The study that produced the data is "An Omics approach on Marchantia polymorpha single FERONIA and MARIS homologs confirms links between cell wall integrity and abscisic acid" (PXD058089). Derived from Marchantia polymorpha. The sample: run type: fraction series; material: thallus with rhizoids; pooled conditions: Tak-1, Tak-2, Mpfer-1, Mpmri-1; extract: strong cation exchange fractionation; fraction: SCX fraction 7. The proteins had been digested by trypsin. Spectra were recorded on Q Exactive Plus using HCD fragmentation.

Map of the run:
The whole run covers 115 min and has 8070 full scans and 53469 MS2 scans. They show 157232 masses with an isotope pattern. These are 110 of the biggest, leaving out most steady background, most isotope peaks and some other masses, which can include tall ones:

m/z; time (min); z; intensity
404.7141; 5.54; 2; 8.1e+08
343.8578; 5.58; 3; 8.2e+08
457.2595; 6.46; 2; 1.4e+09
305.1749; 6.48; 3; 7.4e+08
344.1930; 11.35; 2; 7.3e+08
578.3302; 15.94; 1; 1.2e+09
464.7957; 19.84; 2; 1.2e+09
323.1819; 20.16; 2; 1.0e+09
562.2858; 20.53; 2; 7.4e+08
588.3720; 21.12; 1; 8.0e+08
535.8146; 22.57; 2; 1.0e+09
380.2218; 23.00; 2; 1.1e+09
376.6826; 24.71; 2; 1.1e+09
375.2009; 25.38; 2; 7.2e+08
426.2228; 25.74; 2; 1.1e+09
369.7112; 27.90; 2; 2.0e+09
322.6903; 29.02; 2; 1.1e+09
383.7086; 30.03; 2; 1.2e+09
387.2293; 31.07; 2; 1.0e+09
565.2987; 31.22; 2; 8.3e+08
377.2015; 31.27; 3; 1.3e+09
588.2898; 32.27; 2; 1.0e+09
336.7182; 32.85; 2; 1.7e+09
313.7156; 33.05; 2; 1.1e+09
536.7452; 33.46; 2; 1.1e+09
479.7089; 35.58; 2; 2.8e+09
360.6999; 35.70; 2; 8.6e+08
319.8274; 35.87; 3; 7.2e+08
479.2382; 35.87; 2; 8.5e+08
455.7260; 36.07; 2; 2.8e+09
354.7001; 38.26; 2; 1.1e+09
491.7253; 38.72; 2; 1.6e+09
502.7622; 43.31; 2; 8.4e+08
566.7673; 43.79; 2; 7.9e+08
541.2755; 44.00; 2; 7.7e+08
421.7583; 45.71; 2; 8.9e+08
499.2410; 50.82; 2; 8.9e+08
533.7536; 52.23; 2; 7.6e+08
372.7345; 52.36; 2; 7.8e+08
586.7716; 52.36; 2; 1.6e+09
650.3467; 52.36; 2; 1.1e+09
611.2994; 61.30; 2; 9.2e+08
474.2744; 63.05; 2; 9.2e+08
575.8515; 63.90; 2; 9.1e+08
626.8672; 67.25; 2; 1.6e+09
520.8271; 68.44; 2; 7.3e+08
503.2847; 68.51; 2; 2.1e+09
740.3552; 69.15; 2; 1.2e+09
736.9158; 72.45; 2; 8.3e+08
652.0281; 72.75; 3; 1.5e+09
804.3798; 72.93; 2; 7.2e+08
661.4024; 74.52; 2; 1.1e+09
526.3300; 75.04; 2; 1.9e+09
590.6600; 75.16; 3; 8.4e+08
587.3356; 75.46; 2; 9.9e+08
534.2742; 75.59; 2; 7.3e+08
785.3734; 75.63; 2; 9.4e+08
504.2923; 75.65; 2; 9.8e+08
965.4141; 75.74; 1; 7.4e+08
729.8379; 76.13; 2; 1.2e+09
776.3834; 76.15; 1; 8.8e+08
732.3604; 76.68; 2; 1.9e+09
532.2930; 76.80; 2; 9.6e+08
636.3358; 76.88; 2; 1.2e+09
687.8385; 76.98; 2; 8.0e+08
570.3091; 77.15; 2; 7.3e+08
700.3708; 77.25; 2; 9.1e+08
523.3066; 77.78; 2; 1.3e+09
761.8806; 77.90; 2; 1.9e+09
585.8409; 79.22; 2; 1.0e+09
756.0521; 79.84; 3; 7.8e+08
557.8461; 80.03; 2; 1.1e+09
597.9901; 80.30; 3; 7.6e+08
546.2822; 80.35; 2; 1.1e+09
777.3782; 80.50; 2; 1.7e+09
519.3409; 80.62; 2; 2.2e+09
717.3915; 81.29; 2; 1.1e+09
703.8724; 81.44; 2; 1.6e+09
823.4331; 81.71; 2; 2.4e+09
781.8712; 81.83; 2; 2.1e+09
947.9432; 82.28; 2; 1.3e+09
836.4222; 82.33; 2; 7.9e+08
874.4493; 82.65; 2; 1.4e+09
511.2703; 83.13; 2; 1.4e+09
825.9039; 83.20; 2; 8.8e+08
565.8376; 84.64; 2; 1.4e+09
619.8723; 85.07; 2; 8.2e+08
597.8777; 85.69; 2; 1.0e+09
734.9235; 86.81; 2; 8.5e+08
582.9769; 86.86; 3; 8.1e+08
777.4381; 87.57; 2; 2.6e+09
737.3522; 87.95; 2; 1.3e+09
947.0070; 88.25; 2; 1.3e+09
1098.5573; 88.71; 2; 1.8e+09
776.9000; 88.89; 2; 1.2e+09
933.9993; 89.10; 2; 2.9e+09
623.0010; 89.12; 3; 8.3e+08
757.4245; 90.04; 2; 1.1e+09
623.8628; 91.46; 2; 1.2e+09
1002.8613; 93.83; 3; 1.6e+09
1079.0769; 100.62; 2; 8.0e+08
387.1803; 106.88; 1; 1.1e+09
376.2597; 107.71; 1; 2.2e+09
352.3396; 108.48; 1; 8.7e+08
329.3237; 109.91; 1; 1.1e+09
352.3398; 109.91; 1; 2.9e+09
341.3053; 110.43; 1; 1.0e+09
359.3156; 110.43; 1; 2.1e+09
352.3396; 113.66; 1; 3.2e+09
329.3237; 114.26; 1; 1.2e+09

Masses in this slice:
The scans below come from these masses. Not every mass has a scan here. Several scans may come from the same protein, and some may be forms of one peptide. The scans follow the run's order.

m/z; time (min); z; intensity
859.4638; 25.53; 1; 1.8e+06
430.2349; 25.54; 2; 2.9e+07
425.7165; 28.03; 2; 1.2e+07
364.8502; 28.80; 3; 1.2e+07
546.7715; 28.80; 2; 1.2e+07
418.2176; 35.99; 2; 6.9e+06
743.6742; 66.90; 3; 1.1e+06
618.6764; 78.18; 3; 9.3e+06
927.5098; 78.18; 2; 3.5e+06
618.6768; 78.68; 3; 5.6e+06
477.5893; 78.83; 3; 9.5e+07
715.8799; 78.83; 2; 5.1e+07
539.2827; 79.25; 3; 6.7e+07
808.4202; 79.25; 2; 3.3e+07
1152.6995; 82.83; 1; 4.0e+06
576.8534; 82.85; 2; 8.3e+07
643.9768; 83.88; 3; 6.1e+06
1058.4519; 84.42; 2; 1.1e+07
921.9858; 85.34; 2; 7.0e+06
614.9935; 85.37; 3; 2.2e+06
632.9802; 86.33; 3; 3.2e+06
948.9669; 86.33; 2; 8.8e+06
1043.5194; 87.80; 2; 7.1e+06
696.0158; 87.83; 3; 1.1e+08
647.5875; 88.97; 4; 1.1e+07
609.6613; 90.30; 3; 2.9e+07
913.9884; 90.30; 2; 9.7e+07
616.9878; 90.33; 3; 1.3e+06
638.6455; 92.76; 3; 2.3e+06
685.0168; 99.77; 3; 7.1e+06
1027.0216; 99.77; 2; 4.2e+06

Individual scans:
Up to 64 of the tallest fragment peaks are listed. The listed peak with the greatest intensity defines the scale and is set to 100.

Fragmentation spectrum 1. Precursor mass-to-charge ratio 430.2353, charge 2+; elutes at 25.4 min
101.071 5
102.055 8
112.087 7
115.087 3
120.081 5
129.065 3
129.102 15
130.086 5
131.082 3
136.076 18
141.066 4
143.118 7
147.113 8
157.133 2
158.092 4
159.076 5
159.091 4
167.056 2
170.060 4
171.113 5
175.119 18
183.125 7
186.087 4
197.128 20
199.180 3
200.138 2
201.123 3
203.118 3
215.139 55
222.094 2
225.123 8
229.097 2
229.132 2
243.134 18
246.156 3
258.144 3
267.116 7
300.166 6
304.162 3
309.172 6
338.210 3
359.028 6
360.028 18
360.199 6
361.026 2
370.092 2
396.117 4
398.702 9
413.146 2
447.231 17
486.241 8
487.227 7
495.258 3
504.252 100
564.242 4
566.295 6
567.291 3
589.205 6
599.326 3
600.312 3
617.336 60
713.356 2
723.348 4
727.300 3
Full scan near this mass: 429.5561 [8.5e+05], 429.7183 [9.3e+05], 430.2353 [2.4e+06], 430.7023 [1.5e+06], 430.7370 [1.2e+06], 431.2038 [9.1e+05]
Best candidate: ELLGSNAR, 99%
Labelled peaks:
  504.25 y5
  617.34 y6
  215.14 a2
  175.12 y1
  243.13 b2
  447.23 y4
  102.06 a1
  225.12 b2-H2O
  486.24 y5-H2O
  112.09 R-NH3 immonium
  487.23 y5-NH3
  143.12 int LG-CO
  360.20 y3
  300.17 y6-H2O^2
  309.17 y6^2
  171.11 int LG
  158.09 y1-NH3
  186.09 int NA
  338.21 b3-H2O
  246.16 y2
  258.14 int LGS
  600.31 y6-NH3
  599.33 y6-H2O
  229.13 y2-NH3

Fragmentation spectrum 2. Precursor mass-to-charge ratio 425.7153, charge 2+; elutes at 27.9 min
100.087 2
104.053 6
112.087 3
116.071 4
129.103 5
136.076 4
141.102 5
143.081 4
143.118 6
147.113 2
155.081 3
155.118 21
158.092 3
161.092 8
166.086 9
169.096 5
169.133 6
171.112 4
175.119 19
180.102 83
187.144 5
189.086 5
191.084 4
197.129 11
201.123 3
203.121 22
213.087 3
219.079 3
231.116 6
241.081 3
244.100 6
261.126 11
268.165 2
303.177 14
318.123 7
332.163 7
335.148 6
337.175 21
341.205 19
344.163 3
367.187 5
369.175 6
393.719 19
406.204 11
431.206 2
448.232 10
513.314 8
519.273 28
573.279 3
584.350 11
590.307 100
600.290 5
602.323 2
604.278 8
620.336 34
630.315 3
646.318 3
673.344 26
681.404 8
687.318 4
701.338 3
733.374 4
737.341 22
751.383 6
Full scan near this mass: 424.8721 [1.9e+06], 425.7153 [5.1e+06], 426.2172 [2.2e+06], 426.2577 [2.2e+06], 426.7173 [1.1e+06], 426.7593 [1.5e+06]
Best candidate: IM(ox)AAIC(cam)R, 90%
Labelled peaks:
  590.31 y5
  519.27 y4
  673.34 y6-CH4SO
  737.34 y6
  337.18 y6-CH4SO^2
  175.12 y1
  393.72 prec-CH4SO^2
  261.13 b2
  197.13 b2-CH4SO
  448.23 y3
  318.12 y2-NH3
  332.16 b3
  369.18 y6^2
  335.15 y2
  104.05 M immonium
  112.09 R-NH3 immonium
  573.28 y5-NH3
  158.09 y1-NH3
  268.17 b3-CH4SO
  431.21 y3-NH3

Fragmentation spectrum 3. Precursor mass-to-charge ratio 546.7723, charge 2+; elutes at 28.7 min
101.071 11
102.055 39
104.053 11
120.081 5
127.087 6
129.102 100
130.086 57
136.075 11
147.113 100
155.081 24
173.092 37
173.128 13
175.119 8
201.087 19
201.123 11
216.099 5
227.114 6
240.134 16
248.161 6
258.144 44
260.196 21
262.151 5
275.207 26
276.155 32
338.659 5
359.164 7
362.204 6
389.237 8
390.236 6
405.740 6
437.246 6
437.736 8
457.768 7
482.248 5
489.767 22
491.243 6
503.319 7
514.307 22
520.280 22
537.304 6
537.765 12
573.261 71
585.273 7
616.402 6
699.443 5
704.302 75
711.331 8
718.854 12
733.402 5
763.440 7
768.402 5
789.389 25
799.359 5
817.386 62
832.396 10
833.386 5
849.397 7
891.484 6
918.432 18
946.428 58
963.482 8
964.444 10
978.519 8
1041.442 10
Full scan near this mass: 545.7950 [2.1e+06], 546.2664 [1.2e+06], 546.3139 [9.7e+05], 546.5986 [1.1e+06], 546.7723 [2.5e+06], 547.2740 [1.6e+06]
Best candidate: SRDVDMLEK, 99%
Labelled peaks:
  147.11 y1
  129.10 y1-H2O
  704.30 b6
  573.26 b5
  817.39 b7
  946.43 b8
  130.09 y1-NH3
  258.14 y2-H2O
  102.06 E immonium
  276.16 y2
  789.39 a7
  520.28 y4
  918.43 a8
  537.77 prec-H2O^2
  104.05 M immonium
  389.24 y3
  849.40 y7
  359.16 b3
  227.11 b2-NH3

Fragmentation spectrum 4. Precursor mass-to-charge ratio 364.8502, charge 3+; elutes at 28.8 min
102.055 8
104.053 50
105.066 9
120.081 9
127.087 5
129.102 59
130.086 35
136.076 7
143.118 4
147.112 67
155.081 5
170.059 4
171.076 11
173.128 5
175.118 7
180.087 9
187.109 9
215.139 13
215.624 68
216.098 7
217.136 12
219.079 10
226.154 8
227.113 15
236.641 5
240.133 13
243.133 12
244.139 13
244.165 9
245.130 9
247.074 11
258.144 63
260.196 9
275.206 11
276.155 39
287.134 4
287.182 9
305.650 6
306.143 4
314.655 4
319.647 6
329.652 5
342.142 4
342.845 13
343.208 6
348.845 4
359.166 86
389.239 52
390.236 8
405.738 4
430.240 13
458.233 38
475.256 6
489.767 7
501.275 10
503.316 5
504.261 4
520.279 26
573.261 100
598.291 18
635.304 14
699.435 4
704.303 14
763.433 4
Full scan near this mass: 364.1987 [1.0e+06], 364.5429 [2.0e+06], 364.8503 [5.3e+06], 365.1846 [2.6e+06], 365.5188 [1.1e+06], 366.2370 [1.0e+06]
Same neutral mass as scan 3, in a different charge state and at about the same time. Recurring here: scan 3's b3, b5, b6, y1, y2, y3 and y4.
Best candidate: SRDVDMLEK, 99%
Labelled peaks:
  573.26 b5
  359.17 b3
  147.11 y1
  258.14 y2-H2O
  129.10 y1-H2O
  389.24 y3
  104.05 M immonium
  276.16 y2
  458.23 b4
  130.09 y1-NH3
  520.28 y4
  227.11 b2-NH3
  635.30 y5
  704.30 b6
  430.24 a4
  215.14 int LE-CO
  244.14 b2
  217.14 int ML-CO
  243.13 int LE
  247.07 int DM
  219.08 int DM-CO
  245.13 int ML
  180.09 b3^2
  102.06 E immonium
  342.14 b3-NH3
  287.13 b5^2

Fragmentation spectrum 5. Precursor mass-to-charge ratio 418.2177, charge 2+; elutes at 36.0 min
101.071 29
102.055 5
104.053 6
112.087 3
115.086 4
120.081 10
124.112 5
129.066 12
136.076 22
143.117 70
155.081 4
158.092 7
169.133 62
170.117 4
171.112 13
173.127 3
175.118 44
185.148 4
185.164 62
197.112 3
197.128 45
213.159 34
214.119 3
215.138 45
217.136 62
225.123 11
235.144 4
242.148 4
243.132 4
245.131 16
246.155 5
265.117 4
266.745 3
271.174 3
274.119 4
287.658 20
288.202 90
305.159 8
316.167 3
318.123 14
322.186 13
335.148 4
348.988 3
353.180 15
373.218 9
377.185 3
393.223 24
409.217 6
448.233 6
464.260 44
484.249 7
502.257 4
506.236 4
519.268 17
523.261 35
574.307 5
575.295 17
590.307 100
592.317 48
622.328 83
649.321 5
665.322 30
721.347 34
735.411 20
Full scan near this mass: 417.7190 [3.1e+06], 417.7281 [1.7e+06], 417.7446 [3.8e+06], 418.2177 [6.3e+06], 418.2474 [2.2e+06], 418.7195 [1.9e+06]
Best candidate: IMAAIC(cam)R isolated at M+1, 90%
Labelled peaks:
  590.31 y5
  217.14 a2
  175.12 y1
  721.35 y6
  519.27 y4
  245.13 b2
  318.12 y2-NH3
  158.09 y1-NH3
  104.05 M immonium
  448.23 y3
  335.15 y2
  274.12 int MAA
  112.09 R-NH3 immonium
  316.17 b3

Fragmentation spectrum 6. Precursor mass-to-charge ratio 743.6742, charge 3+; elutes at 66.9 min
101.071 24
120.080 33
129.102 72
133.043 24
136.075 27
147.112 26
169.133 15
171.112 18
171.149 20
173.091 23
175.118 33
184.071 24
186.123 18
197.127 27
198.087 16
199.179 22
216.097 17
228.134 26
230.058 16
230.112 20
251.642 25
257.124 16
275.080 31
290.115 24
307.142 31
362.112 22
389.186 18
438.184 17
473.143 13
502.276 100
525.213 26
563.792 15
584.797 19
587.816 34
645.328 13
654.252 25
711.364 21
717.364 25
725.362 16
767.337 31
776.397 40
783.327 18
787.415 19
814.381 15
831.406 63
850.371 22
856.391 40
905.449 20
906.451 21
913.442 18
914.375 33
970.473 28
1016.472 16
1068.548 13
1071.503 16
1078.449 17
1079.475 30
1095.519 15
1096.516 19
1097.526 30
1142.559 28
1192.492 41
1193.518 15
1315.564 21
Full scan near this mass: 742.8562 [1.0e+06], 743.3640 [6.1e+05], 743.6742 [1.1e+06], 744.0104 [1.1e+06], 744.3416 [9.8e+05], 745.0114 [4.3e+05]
Best candidate: C(cam)NSAGKPVVTATQM(ox)LESMC(cam)K isolated at M+1, 85%
Labelled peaks:
  129.10 y1-H2O
  914.38 y7
  275.08 b2
  307.14 y2
  767.34 y6
  1079.48 y9-CH4SO
  525.21 y4
  147.11 y1
  654.25 y5
  101.07 Q immonium
  290.12 y2-NH3
  133.04 a1
  362.11 b3
  850.37 y7-CH4SO
  1315.56 y11
  389.19 int QM(ox)L
  438.18 y3
  216.10 int SAG
  198.09 int SAG-H2O
  814.38 b8
  473.14 b5-NH3

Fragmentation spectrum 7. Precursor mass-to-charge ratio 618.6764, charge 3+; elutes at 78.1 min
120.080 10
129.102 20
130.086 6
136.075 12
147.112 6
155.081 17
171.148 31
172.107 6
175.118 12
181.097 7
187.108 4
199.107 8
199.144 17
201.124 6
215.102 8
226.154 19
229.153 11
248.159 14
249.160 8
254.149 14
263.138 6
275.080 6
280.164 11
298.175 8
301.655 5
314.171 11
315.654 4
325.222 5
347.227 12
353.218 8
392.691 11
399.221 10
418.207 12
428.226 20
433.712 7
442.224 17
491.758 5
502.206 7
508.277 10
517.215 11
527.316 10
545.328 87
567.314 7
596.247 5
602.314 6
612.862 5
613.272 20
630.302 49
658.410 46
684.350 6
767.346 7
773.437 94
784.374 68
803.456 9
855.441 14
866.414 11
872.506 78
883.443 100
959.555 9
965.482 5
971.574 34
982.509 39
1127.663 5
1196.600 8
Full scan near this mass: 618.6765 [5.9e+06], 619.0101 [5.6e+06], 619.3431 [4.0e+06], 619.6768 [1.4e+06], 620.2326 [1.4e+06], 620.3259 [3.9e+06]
Best candidate: KNC(cam)NLPGVVVDLPTVTK, 99%
Labelled peaks:
  883.44 b8
  773.44 y7
  545.33 y5
  872.51 y8
  784.37 b7
  630.30 b5
  658.41 y6
  982.51 b9
  971.57 y9
  171.15 int VV-CO
  613.27 b5-NH3
  129.10 y1-H2O
  199.14 int VV
  155.08 int PG
  442.22 b8^2
  254.15 int PGV
  855.44 a8
  248.16 y2
  347.23 y3
  517.22 b4
  392.69 b7^2
  314.17 int VVD
  866.41 b8-NH3
  280.16 int PTV-H2O
  527.32 y5-H2O
  399.22 int PTVT
  215.10 int VD
  298.18 int PTV
  1196.60 b11
  353.22 int PGVV
  199.11 int PT
  767.35 b7-NH3
  502.21 int NC(cam)NL
  567.31 int PGVVVD
  433.71 b8-NH3^2
  181.10 int PT-H2O
  130.09 y1-NH3
  275.08 int NC(cam)
  201.12 int TV
  147.11 y1
  965.48 b9-NH3
  491.76 b9^2
  612.86 y12^2
  1127.66 y11
  187.11 int VD-CO
  315.65 b5^2

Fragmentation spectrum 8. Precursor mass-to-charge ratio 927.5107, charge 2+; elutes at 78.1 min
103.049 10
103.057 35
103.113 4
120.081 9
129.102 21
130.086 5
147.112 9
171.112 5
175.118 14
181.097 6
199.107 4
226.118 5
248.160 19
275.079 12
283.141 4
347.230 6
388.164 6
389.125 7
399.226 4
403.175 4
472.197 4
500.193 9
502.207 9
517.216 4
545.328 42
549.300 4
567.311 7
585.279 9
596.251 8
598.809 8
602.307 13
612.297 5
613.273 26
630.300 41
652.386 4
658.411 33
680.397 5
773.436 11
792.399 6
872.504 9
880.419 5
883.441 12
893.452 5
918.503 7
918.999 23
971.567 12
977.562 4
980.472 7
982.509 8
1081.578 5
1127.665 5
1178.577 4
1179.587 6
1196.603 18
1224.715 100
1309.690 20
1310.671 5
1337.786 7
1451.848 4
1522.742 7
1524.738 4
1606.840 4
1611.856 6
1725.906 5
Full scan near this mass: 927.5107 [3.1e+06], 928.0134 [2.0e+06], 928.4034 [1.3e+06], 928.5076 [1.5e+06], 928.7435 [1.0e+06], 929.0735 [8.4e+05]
Same neutral mass as scan 7, at another charge and at about the same time. The peaks in common include that scan's y2, y3, y5, y6, y7, y8, y9 and y11.
Best candidate: KNC(cam)NLPGVVVDLPTVTK, 99%
Labelled peaks:
  1224.72 y12
  545.33 y5
  630.30 b5
  658.41 y6
  613.27 b5-NH3
  919.00 prec-NH3^2
  129.10 y1-H2O
  1309.69 b12
  248.16 y2
  1196.60 b11
  602.31 a5
  275.08 int NC(cam)
  883.44 b8
  971.57 y9
  773.44 y7
  500.19 b4-NH3
  502.21 int NC(cam)NL
  147.11 y1
  872.50 y8
  982.51 b9
  598.81 b11^2
  918.50 prec-H2O^2
  567.31 int PGVVVD
  389.13 int NC(cam)N
  1337.79 y13
  347.23 y3
  181.10 int PT-H2O
  388.16 int C(cam)NL
  1179.59 b11-NH3
  1611.86 y15
  1127.67 y11
  226.12 b2-NH3
  1081.58 b10
  1725.91 y16
  130.09 y1-NH3
  171.11 int PT-CO
  1606.84 b15
  403.18 b3
  199.11 int PT
  1451.85 y14
  517.22 b4

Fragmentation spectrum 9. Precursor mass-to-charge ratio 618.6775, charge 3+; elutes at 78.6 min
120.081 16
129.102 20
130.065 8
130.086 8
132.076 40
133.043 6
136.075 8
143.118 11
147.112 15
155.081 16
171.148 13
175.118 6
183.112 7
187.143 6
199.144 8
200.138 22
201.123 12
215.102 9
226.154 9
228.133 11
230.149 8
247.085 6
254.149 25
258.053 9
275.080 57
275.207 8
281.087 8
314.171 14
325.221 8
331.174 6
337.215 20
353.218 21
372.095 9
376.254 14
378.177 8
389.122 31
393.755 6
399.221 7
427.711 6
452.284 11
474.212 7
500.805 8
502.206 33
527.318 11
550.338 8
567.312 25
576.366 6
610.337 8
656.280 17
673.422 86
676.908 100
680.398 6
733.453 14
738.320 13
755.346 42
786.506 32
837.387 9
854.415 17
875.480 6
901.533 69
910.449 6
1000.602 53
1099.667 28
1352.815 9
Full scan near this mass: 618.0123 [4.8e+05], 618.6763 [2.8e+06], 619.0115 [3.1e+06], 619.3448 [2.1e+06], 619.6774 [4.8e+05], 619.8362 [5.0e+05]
Best candidate: NC(cam)NLPGVVVDLPTVTKK, 99%
Labelled peaks:
  676.91 y13^2
  673.42 y6
  901.53 y8
  275.08 b2
  1000.60 y9
  755.35 b7
  502.21 b4
  786.51 y7
  389.12 b3
  1099.67 y10
  567.31 int PGVVVD
  254.15 int PGV
  200.14 int NL-CO
  353.22 int PGVV
  337.22 y6^2
  129.10 y1-H2O
  854.42 b8
  656.28 b6
  155.08 int PG
  147.11 y1
  314.17 int VVD
  733.45 y14^2
  376.25 y3
  738.32 b7-NH3
  171.15 int VV-CO
  201.12 int TV
  527.32 y15^3
  452.28 int PGVVV
  228.13 int NL
  372.10 b3-NH3
  258.05 b2-NH3
  215.10 int VD
  837.39 b8-NH3
  1352.82 y13
  500.81 y9^2
  550.34 y10^2
  230.15 int TK
  130.09 y1-NH3
  199.14 int VV
  275.21 y2
  399.22 int PTVT
  474.21 a4
  183.11 int TV-H2O
  133.04 C(cam) immonium
  247.09 a2
  393.76 y7^2
  576.37 y5

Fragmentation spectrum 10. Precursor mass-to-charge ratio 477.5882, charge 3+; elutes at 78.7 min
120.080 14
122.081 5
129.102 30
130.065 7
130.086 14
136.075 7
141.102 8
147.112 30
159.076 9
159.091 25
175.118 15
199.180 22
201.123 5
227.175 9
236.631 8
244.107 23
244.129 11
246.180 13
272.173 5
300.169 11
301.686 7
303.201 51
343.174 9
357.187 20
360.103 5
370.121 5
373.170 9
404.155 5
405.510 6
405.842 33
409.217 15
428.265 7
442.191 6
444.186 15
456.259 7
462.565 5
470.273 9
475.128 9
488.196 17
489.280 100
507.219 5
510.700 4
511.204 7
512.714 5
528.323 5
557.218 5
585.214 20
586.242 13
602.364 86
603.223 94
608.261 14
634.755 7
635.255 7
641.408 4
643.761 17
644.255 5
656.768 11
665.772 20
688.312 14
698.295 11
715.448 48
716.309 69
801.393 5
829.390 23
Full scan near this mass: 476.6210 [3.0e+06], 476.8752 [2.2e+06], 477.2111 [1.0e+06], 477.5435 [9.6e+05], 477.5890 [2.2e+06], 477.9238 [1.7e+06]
Best candidate: KDEDDILIWGVK, 99%
Labelled peaks:
  489.28 y4
  603.22 b5
  602.36 y5
  716.31 b6
  303.20 y3
  715.45 y6
  147.11 y1
  129.10 y1-H2O
  159.09 W immonium
  829.39 b7
  244.11 int WG
  199.18 int IL-CO
  585.21 b5-H2O
  488.20 b4
  688.31 a6
  130.09 y1-NH3
  246.18 y2
  698.30 b6-H2O
  300.17 int IW
  244.13 b2
  470.27 int LIWG
  475.13 int DEDD
  343.17 int WGV
  373.17 b3
  227.18 int IL
  236.63 y4-NH3^2
  301.69 y5^2
  456.26 int IWGV
  272.17 int IW-CO
  360.10 int DED
  801.39 a7

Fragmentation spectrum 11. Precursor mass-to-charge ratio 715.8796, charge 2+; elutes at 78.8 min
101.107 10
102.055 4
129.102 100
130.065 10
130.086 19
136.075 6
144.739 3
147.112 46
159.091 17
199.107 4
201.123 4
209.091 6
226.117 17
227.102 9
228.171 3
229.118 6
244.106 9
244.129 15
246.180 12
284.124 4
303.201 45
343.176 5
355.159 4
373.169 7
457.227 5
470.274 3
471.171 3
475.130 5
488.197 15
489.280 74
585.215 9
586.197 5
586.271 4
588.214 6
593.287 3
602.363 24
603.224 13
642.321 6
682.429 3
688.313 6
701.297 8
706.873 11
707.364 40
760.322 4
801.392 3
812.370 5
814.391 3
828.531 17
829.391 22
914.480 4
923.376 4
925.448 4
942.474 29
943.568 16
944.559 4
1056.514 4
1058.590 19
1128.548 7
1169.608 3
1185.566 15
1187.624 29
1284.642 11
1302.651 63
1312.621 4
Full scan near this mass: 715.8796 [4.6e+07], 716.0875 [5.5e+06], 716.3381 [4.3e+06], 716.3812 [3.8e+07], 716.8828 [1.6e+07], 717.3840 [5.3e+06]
The same neutral mass as scan 10, in a different charge state and at about the same time. The peaks in common include that scan's b4, b5, b7, y1, y2, y3, y4 and y5.
Best candidate: KDEDDILIWGVK, 99%
Labelled peaks:
  129.10 y1-H2O
  489.28 y4
  1302.65 y11
  147.11 y1
  303.20 y3
  707.36 prec-NH3^2
  1187.62 y10
  942.47 b8
  602.36 y5
  829.39 b7
  1058.59 y9
  130.09 y1-NH3
  159.09 W immonium
  226.12 b2-H2O
  828.53 y7
  244.13 b2
  488.20 b4
  1185.57 b10
  603.22 b5
  246.18 y2
  706.87 prec-H2O^2
  1284.64 b11
  101.11 a1
  227.10 b2-NH3
  585.22 b5-H2O
  244.11 int WG
  373.17 b3
  1128.55 b9
  229.12 int DI
  812.37 b7-NH3
  586.20 b5-NH3
  343.18 int WGV
  457.23 int DDIL
  475.13 int DEDD
  201.12 int DI-CO
  925.45 b8-NH3
  355.16 b3-H2O
  102.06 E immonium
  914.48 a8
  801.39 a7
  1169.61 y10-H2O
  471.17 b4-NH3
  593.29 b10^2
  470.27 int LIWG
  228.17 y2-H2O

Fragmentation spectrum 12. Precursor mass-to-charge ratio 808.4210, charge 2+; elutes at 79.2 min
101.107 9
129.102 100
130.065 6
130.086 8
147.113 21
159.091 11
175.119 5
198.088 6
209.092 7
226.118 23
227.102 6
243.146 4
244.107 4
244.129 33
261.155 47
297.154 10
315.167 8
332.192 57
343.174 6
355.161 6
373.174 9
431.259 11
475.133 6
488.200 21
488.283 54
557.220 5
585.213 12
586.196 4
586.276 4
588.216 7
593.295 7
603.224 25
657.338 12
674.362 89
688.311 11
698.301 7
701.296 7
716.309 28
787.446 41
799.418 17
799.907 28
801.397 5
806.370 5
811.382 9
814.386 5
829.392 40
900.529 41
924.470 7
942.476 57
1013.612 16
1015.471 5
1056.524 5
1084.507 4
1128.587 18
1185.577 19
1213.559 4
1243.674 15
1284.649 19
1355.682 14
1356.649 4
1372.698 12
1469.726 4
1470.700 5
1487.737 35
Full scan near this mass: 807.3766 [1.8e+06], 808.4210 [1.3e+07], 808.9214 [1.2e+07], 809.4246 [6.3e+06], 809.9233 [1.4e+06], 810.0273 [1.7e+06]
Best candidate: KDEDDILIWGVANK, 99%
Labelled peaks:
  129.10 y1-H2O
  674.36 y6
  332.19 y3
  942.48 b8
  488.28 y5
  261.16 y2
  787.45 y7
  900.53 y8
  829.39 b7
  1487.74 y13
  244.13 b2
  799.91 prec-NH3^2
  716.31 b6
  603.22 b5
  226.12 b2-H2O
  147.11 y1
  488.20 b4
  1185.58 b10
  1284.65 b11
  799.42 prec-H2O^2
  1013.61 y9
  1243.67 y11
  1355.68 b12
  657.34 y6-NH3
  1372.70 y12
  585.21 b5-H2O
  431.26 y4
  159.09 W immonium
  688.31 a6
  101.11 a1
  373.17 b3
  811.38 b7-H2O
  130.09 y1-NH3
  315.17 y3-NH3
  698.30 b6-H2O
  593.30 b10^2
  924.47 b8-H2O
  343.17 int WGV
  475.13 int DEDD
  227.10 b2-NH3
  355.16 b3-H2O
  1470.70 y13-NH3
  801.40 a7
  244.11 int WG
  586.20 b5-NH3
  1469.73 b13
  243.15 y2-H2O

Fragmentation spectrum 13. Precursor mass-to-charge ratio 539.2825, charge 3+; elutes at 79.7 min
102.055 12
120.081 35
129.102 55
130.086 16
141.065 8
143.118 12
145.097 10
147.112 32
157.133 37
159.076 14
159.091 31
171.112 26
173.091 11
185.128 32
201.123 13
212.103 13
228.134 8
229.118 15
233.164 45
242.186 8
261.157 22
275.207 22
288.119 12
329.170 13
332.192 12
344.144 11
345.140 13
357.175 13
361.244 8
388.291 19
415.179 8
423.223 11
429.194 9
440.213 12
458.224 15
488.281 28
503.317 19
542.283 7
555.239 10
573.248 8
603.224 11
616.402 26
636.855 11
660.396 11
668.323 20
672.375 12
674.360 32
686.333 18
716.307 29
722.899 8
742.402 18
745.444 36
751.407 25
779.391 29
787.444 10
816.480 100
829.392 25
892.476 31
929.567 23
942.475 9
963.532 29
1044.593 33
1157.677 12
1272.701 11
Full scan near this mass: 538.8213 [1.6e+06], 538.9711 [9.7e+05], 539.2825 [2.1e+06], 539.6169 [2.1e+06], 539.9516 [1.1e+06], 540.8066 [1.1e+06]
Same neutral mass as scan 12, in a different charge state. The peaks in common include that scan's b7, b8, y1, y2, y3, y5, y6 and y7.
Best candidate: KDEDDILIWGVANK, 99%
Labelled peaks:
  129.10 y1-H2O
  674.36 y6
  147.11 y1
  159.09 W immonium
  716.31 b6
  488.28 y5
  829.39 b7
  261.16 y2
  130.09 y1-NH3
  329.17 y6-NH3^2
  332.19 y3
  102.06 E immonium
  344.14 int DDI
  603.22 b5
  787.44 y7
  942.48 b8
  228.13 int GVA

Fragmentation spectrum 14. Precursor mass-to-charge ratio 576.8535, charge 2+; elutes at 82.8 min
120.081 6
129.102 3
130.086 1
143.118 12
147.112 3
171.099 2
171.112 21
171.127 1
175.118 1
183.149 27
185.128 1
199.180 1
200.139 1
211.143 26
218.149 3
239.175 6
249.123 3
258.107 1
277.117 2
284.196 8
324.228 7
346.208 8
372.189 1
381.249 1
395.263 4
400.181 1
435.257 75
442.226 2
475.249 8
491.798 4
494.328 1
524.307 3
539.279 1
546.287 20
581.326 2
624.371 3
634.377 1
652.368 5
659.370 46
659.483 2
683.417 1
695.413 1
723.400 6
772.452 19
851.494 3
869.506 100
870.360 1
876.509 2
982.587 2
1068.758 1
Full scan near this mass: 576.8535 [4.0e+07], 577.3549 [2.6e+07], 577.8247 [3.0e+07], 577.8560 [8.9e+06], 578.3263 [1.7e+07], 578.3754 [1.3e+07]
Best candidate: GLIPLLAEGAAK, 99%
Labelled peaks:
  869.51 y9
  435.26 y9^2
  659.37 y7
  183.15 int IP-CO
  211.14 int IP
  171.11 b2
  546.29 y6
  772.45 y8
  143.12 a2
  346.21 y4
  284.20 b3
  475.25 y5
  324.23 int LIP
  395.26 int PLLA
  491.80 y10^2
  147.11 y1
  524.31 int PLLAE
  218.15 y2
  129.10 y1-H2O
  851.49 y9-H2O
  581.33 int PLLAEG
  982.59 y10
  130.09 y1-NH3
  381.25 b4
  258.11 int AEG
  200.14 y2-H2O
  185.13 int LA
  494.33 b5

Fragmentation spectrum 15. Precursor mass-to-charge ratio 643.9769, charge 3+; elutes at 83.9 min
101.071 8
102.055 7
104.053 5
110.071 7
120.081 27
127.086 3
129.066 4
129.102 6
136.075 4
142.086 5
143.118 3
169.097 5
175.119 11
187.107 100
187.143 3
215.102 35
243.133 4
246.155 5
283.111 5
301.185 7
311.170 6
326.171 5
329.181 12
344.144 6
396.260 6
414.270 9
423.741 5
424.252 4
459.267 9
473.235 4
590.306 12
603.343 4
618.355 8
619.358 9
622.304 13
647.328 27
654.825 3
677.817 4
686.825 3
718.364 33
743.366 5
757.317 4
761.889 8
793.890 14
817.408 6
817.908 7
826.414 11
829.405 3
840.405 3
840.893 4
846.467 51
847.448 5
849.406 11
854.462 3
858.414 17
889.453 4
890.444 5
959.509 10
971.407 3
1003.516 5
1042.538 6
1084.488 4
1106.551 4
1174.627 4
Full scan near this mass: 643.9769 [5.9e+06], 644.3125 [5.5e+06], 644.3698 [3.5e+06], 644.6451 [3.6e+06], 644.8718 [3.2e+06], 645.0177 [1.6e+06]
Best candidate: DVETLEHM(ox)LQAGMNVAR, 99%
Labelled peaks:
  187.11 a2
  215.10 b2
  718.36 y7
  647.33 y6
  858.41 y15^2
  793.89 y14^2
  622.30 y11^2
  590.31 y5
  175.12 y1
  826.41 y15-CH4SO^2
  849.41 y15-H2O^2
  959.51 y9
  459.27 y4
  761.89 y14-CH4SO^2
  101.07 Q immonium
  110.07 H immonium
  102.06 E immonium
  1042.54 y10-CH4SO
  344.14 b3
  104.05 M immonium
  743.37 y13^2
  246.16 y2
  1106.55 y10
  1084.49 b9
  677.82 y12-H2O^2
  129.07 int AG
  243.13 int LE
  971.41 b8
  654.83 y12-CH4SO^2
  686.83 y12^2

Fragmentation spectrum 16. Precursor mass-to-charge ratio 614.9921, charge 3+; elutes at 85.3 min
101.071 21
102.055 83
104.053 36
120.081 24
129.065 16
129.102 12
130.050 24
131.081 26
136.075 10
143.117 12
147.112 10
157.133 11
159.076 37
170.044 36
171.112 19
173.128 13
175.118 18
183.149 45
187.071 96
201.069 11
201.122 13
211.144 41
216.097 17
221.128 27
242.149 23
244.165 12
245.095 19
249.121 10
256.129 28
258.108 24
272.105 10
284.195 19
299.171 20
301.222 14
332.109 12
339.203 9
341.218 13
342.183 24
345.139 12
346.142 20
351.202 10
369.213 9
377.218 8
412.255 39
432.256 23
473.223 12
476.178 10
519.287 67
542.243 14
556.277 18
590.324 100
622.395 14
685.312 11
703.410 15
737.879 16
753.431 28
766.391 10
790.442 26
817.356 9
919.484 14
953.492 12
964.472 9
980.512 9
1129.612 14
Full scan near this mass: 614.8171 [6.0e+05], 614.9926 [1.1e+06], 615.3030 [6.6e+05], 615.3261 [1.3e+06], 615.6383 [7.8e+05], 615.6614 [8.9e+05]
Best candidate: SAPLPM(ox)TPLESLASSAVR, 99%
Labelled peaks:
  590.32 y6
  102.06 E immonium
  519.29 y5
  159.08 b2
  104.05 M immonium
  256.13 b3
  790.44 y8
  131.08 a2
  432.26 y4
  346.14 int PM(ox)T
  175.12 y1
  556.28 int PLPM(ox)T
  737.88 y14^2
  703.41 y7
  919.48 y9
  1129.61 y11
  341.22 a4
  351.20 b4-H2O
  369.21 b4

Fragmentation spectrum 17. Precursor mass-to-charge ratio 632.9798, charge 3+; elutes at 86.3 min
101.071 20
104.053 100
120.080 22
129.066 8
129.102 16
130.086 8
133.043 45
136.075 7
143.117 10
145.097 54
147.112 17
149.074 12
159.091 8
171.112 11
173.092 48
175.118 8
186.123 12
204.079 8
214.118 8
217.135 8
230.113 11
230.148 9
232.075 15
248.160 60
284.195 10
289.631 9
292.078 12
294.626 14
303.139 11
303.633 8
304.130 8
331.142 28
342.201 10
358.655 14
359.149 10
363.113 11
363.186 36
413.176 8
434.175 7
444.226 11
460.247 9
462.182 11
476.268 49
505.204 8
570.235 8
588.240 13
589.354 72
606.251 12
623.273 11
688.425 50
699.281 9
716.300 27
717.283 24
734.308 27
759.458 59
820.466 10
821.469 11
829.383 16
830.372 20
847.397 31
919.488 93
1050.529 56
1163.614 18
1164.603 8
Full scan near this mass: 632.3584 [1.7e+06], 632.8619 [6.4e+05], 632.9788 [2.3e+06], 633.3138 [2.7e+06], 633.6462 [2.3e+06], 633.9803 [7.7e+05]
Best candidate: TAMSNTQIMC(cam)AVLLDTK, 99%
Labelled peaks:
  104.05 M immonium
  919.49 y8
  589.35 y5
  248.16 y2
  759.46 y7
  1050.53 y9
  145.10 a2
  688.43 y6
  476.27 y4
  173.09 b2
  133.04 C(cam) immonium
  363.19 y3
  847.40 b8
  331.14 int C(cam)AV
  734.31 b7
  716.30 b7-H2O
  717.28 b7-NH3
  101.07 Q immonium
  830.37 b8-NH3
  1163.61 y10
  147.11 y1
  829.38 b8-H2O
  129.10 y1-H2O
  232.08 int C(cam)A
  588.24 b6-H2O
  292.08 int MC(cam)
  606.25 b6
  230.11 int TQ
  462.18 int MC(cam)AV
  171.11 int AV
  363.11 int MC(cam)A
  444.23 int C(cam)AVL
  284.20 int AVL
  143.12 int AV-CO
  342.20 int LLD
  230.15 y2-H2O
  460.25 y8^2
  505.20 b5
  304.13 b3
  130.09 y1-NH3
  204.08 int C(cam)A-CO

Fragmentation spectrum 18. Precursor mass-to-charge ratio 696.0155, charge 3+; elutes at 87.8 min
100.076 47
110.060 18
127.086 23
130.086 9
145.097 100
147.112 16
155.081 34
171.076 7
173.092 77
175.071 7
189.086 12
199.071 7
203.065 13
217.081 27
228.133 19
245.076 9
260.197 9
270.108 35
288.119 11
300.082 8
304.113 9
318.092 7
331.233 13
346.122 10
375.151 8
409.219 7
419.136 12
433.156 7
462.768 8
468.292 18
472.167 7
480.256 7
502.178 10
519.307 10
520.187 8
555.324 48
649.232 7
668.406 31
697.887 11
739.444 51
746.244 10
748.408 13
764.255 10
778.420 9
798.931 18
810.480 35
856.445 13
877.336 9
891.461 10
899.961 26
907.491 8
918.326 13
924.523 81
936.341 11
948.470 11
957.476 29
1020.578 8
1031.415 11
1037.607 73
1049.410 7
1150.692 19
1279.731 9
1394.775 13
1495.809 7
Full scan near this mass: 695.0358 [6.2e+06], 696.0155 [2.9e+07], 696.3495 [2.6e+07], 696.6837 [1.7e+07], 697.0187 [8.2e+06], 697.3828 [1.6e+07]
Best candidate: ATDSDTTDEILNAAISHALK, 99%
Labelled peaks:
  145.10 a2
  924.52 y9
  173.09 b2
  1037.61 y10
  739.44 y7
  555.32 y5
  270.11 b3-H2O
  810.48 y8
  155.08 b2-H2O
  668.41 y6
  957.48 y18^2
  217.08 int TD
  899.96 y17^2
  1150.69 y11
  228.13 int LN
  468.29 y4
  798.93 y15^2
  147.11 y1
  203.07 int DS
  748.41 y14^2
  856.45 y16^2
  918.33 b9-H2O
  331.23 y3
  189.09 int TD-CO
  288.12 b3
  948.47 y18-H2O^2
  697.89 y13^2
  936.34 b9
  1031.42 b10-H2O
  346.12 int TDE
  519.31 y10^2
  1279.73 y12
  130.09 y1-NH3
  260.20 y2
  304.11 int TDS
  245.08 int DE
  375.15 b4
  300.08 int DSD-H2O
  462.77 y9^2
  907.49 y9-NH3
  1020.58 y10-NH3
  409.22 int AISH
  472.17 b5-H2O
  1495.81 y14
  318.09 int DSD
  199.07 int TD-H2O
  175.07 int DS-CO
  433.16 int DTTD

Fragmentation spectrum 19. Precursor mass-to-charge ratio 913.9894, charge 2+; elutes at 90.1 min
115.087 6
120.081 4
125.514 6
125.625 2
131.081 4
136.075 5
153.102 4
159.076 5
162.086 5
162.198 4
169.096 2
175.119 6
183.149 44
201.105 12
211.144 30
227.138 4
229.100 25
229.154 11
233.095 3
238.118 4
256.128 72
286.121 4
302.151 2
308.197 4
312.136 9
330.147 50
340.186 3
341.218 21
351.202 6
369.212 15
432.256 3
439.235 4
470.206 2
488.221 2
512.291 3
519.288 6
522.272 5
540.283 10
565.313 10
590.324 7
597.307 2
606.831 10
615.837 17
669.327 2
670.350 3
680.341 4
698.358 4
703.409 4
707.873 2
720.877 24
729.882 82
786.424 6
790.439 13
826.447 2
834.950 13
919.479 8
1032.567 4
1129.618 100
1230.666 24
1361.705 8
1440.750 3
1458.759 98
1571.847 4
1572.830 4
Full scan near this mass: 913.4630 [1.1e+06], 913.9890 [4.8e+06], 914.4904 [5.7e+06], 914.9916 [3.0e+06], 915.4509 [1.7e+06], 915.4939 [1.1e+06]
Compared with scan 16, the neutral mass is about 15.99 Da lighter. Recurring here: that scan's y1, y4, y5, y6, y7, y8, y9 and y11. Shifted by that mass, divided by the ion's charge: scan 16's y14^2 to 729.88.
Best candidate: SAPLPMTPLESLASSAVR, 99%
Labelled peaks:
  1129.62 y11
  1458.76 y14
  729.88 y14^2
  256.13 b3
  330.15 int PMT
  183.15 int PL-CO
  211.14 int PL
  229.10 int PM
  1230.67 y12
  720.88 y14-H2O^2
  341.22 a4
  615.84 y12^2
  369.21 b4
  790.44 y8
  834.95 y16^2
  201.11 int PM-CO
  540.28 int PLPMT
  606.83 y12-H2O^2
  565.31 y11^2
  312.14 int PMT-H2O
  1361.71 y13
  919.48 y9
  590.32 y6
  175.12 y1
  519.29 y5
  351.20 b4-H2O
  786.42 y15^2
  159.08 b2
  1571.85 y15
  1032.57 y10
  698.36 b7
  439.24 int PLPM
  703.41 y7
  680.34 b7-H2O
  131.08 a2
  308.20 int PLP
  238.12 b3-H2O
  233.10 int MT
  340.19 int PLE
  1440.75 y14-H2O
  432.26 y4
  669.33 int PMTPLE
  169.10 int AP
  597.31 b6

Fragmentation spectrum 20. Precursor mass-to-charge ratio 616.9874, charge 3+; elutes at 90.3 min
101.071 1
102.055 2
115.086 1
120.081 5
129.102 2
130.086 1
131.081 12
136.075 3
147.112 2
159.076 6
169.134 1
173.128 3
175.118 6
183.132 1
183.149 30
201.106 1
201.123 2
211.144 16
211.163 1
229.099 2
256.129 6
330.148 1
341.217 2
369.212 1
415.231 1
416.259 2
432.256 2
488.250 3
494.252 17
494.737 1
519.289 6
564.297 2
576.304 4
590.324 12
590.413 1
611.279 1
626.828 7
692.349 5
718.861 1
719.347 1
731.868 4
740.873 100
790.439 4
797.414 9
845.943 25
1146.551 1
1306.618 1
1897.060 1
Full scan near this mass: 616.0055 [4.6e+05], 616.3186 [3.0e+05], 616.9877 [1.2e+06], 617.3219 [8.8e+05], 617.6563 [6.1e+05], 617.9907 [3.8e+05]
Against scan 19, the neutral mass is about 21.98 Da heavier. Shared peaks include scan 19's b2, b3, b4, y1, y4, y5, y6 and y8. Moved by the same mass, divided by the ion's charge: scan 19's y11^2 to 576.30, y12^2 to 626.83, y14^2 to 740.87, y15^2 to 797.41, y16^2 to 845.94.
Best candidate: SAPLPMTPLESLASSAVR with a sodium ion in place of a proton (+21.982 Da) (unlocalised), 90%
Labelled peaks:
  740.87 y14^2
  183.15 int PL-CO
  845.94 y16^2
  211.14 int PL
  131.08 a2
  590.32 y6
  797.41 y15^2
  626.83 y12^2
  519.29 y5
  256.13 b3
  159.08 b2
  175.12 y1
  692.35 y13^2
  576.30 y11^2
  790.44 y8
  731.87 y14-H2O^2
  173.13 int SL-CO
  201.12 int SL
  432.26 y4
  341.22 a4
  564.30 y16^3
  229.10 int PM
  1146.55 b11
  369.21 b4
  201.11 int PM-CO
  330.15 int PMT
  415.23 y4-NH3

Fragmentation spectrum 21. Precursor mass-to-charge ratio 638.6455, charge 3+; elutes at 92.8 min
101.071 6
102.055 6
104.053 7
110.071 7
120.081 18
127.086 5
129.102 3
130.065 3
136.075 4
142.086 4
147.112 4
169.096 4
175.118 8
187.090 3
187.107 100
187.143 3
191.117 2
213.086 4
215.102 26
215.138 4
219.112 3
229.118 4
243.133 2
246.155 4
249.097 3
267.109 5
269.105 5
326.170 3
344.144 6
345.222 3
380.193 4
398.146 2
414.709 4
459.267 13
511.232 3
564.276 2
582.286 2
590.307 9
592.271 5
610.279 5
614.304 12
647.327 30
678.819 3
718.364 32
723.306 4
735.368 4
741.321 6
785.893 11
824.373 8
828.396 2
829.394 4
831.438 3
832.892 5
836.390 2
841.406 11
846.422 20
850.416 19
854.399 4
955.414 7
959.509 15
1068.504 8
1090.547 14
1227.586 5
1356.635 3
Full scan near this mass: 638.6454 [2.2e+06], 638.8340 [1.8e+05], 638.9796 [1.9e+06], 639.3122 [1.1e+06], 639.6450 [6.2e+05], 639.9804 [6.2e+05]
Against scan 15, this peptide measures about 15.99 Da lighter. Shared peaks include that scan's b3, y1, y2, y4, y5, y6, y7 and y9. Moved by the same mass, divided by the ion's charge: that scan's b8 to 955.41, b9 to 1068.50, y10 to 1090.55, y11^2 to 614.30, y12^2 to 678.82.
Best candidate: DVETLEHMLQAGMNVAR, 99%
Labelled peaks:
  187.11 a2
  718.36 y7
  647.33 y6
  215.10 b2
  846.42 y8
  850.42 y15^2
  959.51 y9
  1090.55 y10
  459.27 y4
  614.30 y11^2
  841.41 y15-H2O^2
  785.89 y14^2
  590.31 y5
  175.12 y1
  1068.50 b9
  824.37 b7
  955.41 b8
  104.05 M immonium
  110.07 H immonium
  101.07 Q immonium
  102.06 E immonium
  344.14 b3
  267.11 int EH
  269.11 int HM
  380.19 int LEH
  829.39 y8-NH3
  229.12 int VE
  215.14 int TL
  246.16 y2
  735.37 y13^2
  249.10 int EH-H2O
  187.14 int TL-CO
  345.22 y3
  511.23 int LEHM
  678.82 y12^2
  1356.64 y12
  398.15 int EHM
  243.13 int LE

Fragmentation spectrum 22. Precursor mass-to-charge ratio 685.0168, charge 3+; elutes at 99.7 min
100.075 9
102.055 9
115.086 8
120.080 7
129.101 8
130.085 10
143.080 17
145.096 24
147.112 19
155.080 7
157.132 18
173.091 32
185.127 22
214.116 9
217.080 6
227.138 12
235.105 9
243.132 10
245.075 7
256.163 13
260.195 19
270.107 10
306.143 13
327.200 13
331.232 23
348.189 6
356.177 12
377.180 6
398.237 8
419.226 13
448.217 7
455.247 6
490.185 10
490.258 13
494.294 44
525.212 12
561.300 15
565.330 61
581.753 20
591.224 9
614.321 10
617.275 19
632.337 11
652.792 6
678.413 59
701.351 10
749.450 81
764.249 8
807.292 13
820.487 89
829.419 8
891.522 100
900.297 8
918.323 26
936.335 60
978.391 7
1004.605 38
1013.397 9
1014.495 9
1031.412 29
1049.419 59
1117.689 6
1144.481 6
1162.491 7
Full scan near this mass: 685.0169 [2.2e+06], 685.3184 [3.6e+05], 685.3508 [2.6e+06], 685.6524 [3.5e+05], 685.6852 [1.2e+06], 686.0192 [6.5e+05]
Best candidate: ATDSDTTDEILAAAIAYALK, 99%
Labelled peaks:
  891.52 y9
  820.49 y8
  749.45 y7
  565.33 y5
  936.34 b9
  678.41 y6
  1049.42 b10
  494.29 y4
  1004.61 y10
  173.09 b2
  1031.41 b10-H2O
  918.32 b9-H2O
  145.10 a2
  331.23 y3
  185.13 int LA
  260.20 y2
  147.11 y1
  157.13 int LA-CO
  143.08 int AA
  807.29 b8
  256.16 int LAA
  327.20 int LAAA
  419.23 int AIAY
  306.14 int AYA
  130.09 y1-NH3
  243.13 int EI
  270.11 b3-H2O
  214.12 int AAA
  102.06 E immonium
  235.11 int AY
  591.22 b6
  115.09 int AA-CO
  129.10 y1-H2O
  155.08 b2-H2O
  245.08 int DE
  1117.69 y11
  1144.48 b11-H2O
  217.08 int TD
  348.19 int IAY

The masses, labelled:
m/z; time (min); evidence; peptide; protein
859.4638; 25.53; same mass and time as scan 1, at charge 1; ELLGSNAR; Pyruvate kinase (A0A176W228)
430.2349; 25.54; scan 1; ELLGSNAR; Pyruvate kinase (A0A176W228)
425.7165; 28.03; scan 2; IM(ox)AAIC(cam)R; Pyruvate kinase (A0A176W228)
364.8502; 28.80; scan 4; SRDVDMLEK; a variant or close relative of Pyruvate kinase (A0A176W228)
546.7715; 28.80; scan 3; SRDVDMLEK; a variant or close relative of Pyruvate kinase (A0A176W228)
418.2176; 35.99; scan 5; IMAAIC(cam)R isolated at M+1; Pyruvate kinase (A0A176W228)
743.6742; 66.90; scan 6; C(cam)NSAGKPVVTATQM(ox)LESMC(cam)K isolated at M+1; Pyruvate kinase (A0A176W228)
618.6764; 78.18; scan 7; KNC(cam)NLPGVVVDLPTVTK; Pyruvate kinase (A0A176W228)
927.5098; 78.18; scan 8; KNC(cam)NLPGVVVDLPTVTK; Pyruvate kinase (A0A176W228)
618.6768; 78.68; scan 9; NC(cam)NLPGVVVDLPTVTKK; Pyruvate kinase (A0A176W228)
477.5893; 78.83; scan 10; KDEDDILIWGVK; Pyruvate kinase (A0A176W228)
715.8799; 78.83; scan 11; KDEDDILIWGVK; Pyruvate kinase (A0A176W228)
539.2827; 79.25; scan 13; KDEDDILIWGVANK; a variant or close relative of Pyruvate kinase (A0A176W228)
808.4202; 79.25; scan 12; KDEDDILIWGVANK; a variant or close relative of Pyruvate kinase (A0A176W228)
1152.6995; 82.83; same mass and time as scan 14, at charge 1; GLIPLLAEGAAK; Pyruvate kinase (A0A176W228)
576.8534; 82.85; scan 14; GLIPLLAEGAAK; Pyruvate kinase (A0A176W228)
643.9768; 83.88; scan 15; DVETLEHM(ox)LQAGMNVAR; Pyruvate kinase (A0A176W228)
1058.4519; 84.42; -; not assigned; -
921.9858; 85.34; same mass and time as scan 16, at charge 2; SAPLPM(ox)TPLESLASSAVR; Pyruvate kinase (A0A176W228)
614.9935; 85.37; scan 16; SAPLPM(ox)TPLESLASSAVR; Pyruvate kinase (A0A176W228)
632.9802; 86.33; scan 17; TAMSNTQIMC(cam)AVLLDTK; a variant or close relative of Pyruvate kinase (A0A176W228)
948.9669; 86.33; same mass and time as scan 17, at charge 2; TAMSNTQIMC(cam)AVLLDTK; a variant or close relative of Pyruvate kinase (A0A176W228)
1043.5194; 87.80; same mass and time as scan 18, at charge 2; ATDSDTTDEILNAAISHALK; a variant or close relative of Pyruvate kinase (A0A176W228)
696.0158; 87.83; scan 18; ATDSDTTDEILNAAISHALK; a variant or close relative of Pyruvate kinase (A0A176W228)
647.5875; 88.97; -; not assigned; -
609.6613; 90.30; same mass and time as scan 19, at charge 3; SAPLPMTPLESLASSAVR; Pyruvate kinase (A0A176W228)
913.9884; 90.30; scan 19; SAPLPMTPLESLASSAVR; Pyruvate kinase (A0A176W228)
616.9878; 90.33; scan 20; SAPLPMTPLESLASSAVR, carrying a sodium ion in place of a proton (+21.982 Da) at an undetermined site; Pyruvate kinase (A0A176W228)
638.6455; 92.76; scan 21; DVETLEHMLQAGMNVAR; Pyruvate kinase (A0A176W228)
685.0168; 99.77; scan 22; ATDSDTTDEILAAAIAYALK; Pyruvate kinase (A0A176W228)
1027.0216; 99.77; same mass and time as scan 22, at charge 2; ATDSDTTDEILAAAIAYALK; Pyruvate kinase (A0A176W228)

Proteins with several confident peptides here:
- Scans 1, 2, 3, 4, 5, 6, 7, 8, 9, 10, 11, 12, 13, 14, 15, 16, 17, 18, 19, 20, 21 and 22: 14 peptides of Pyruvate kinase (AXG93_626s1010, A0A176W228) or of its close relatives.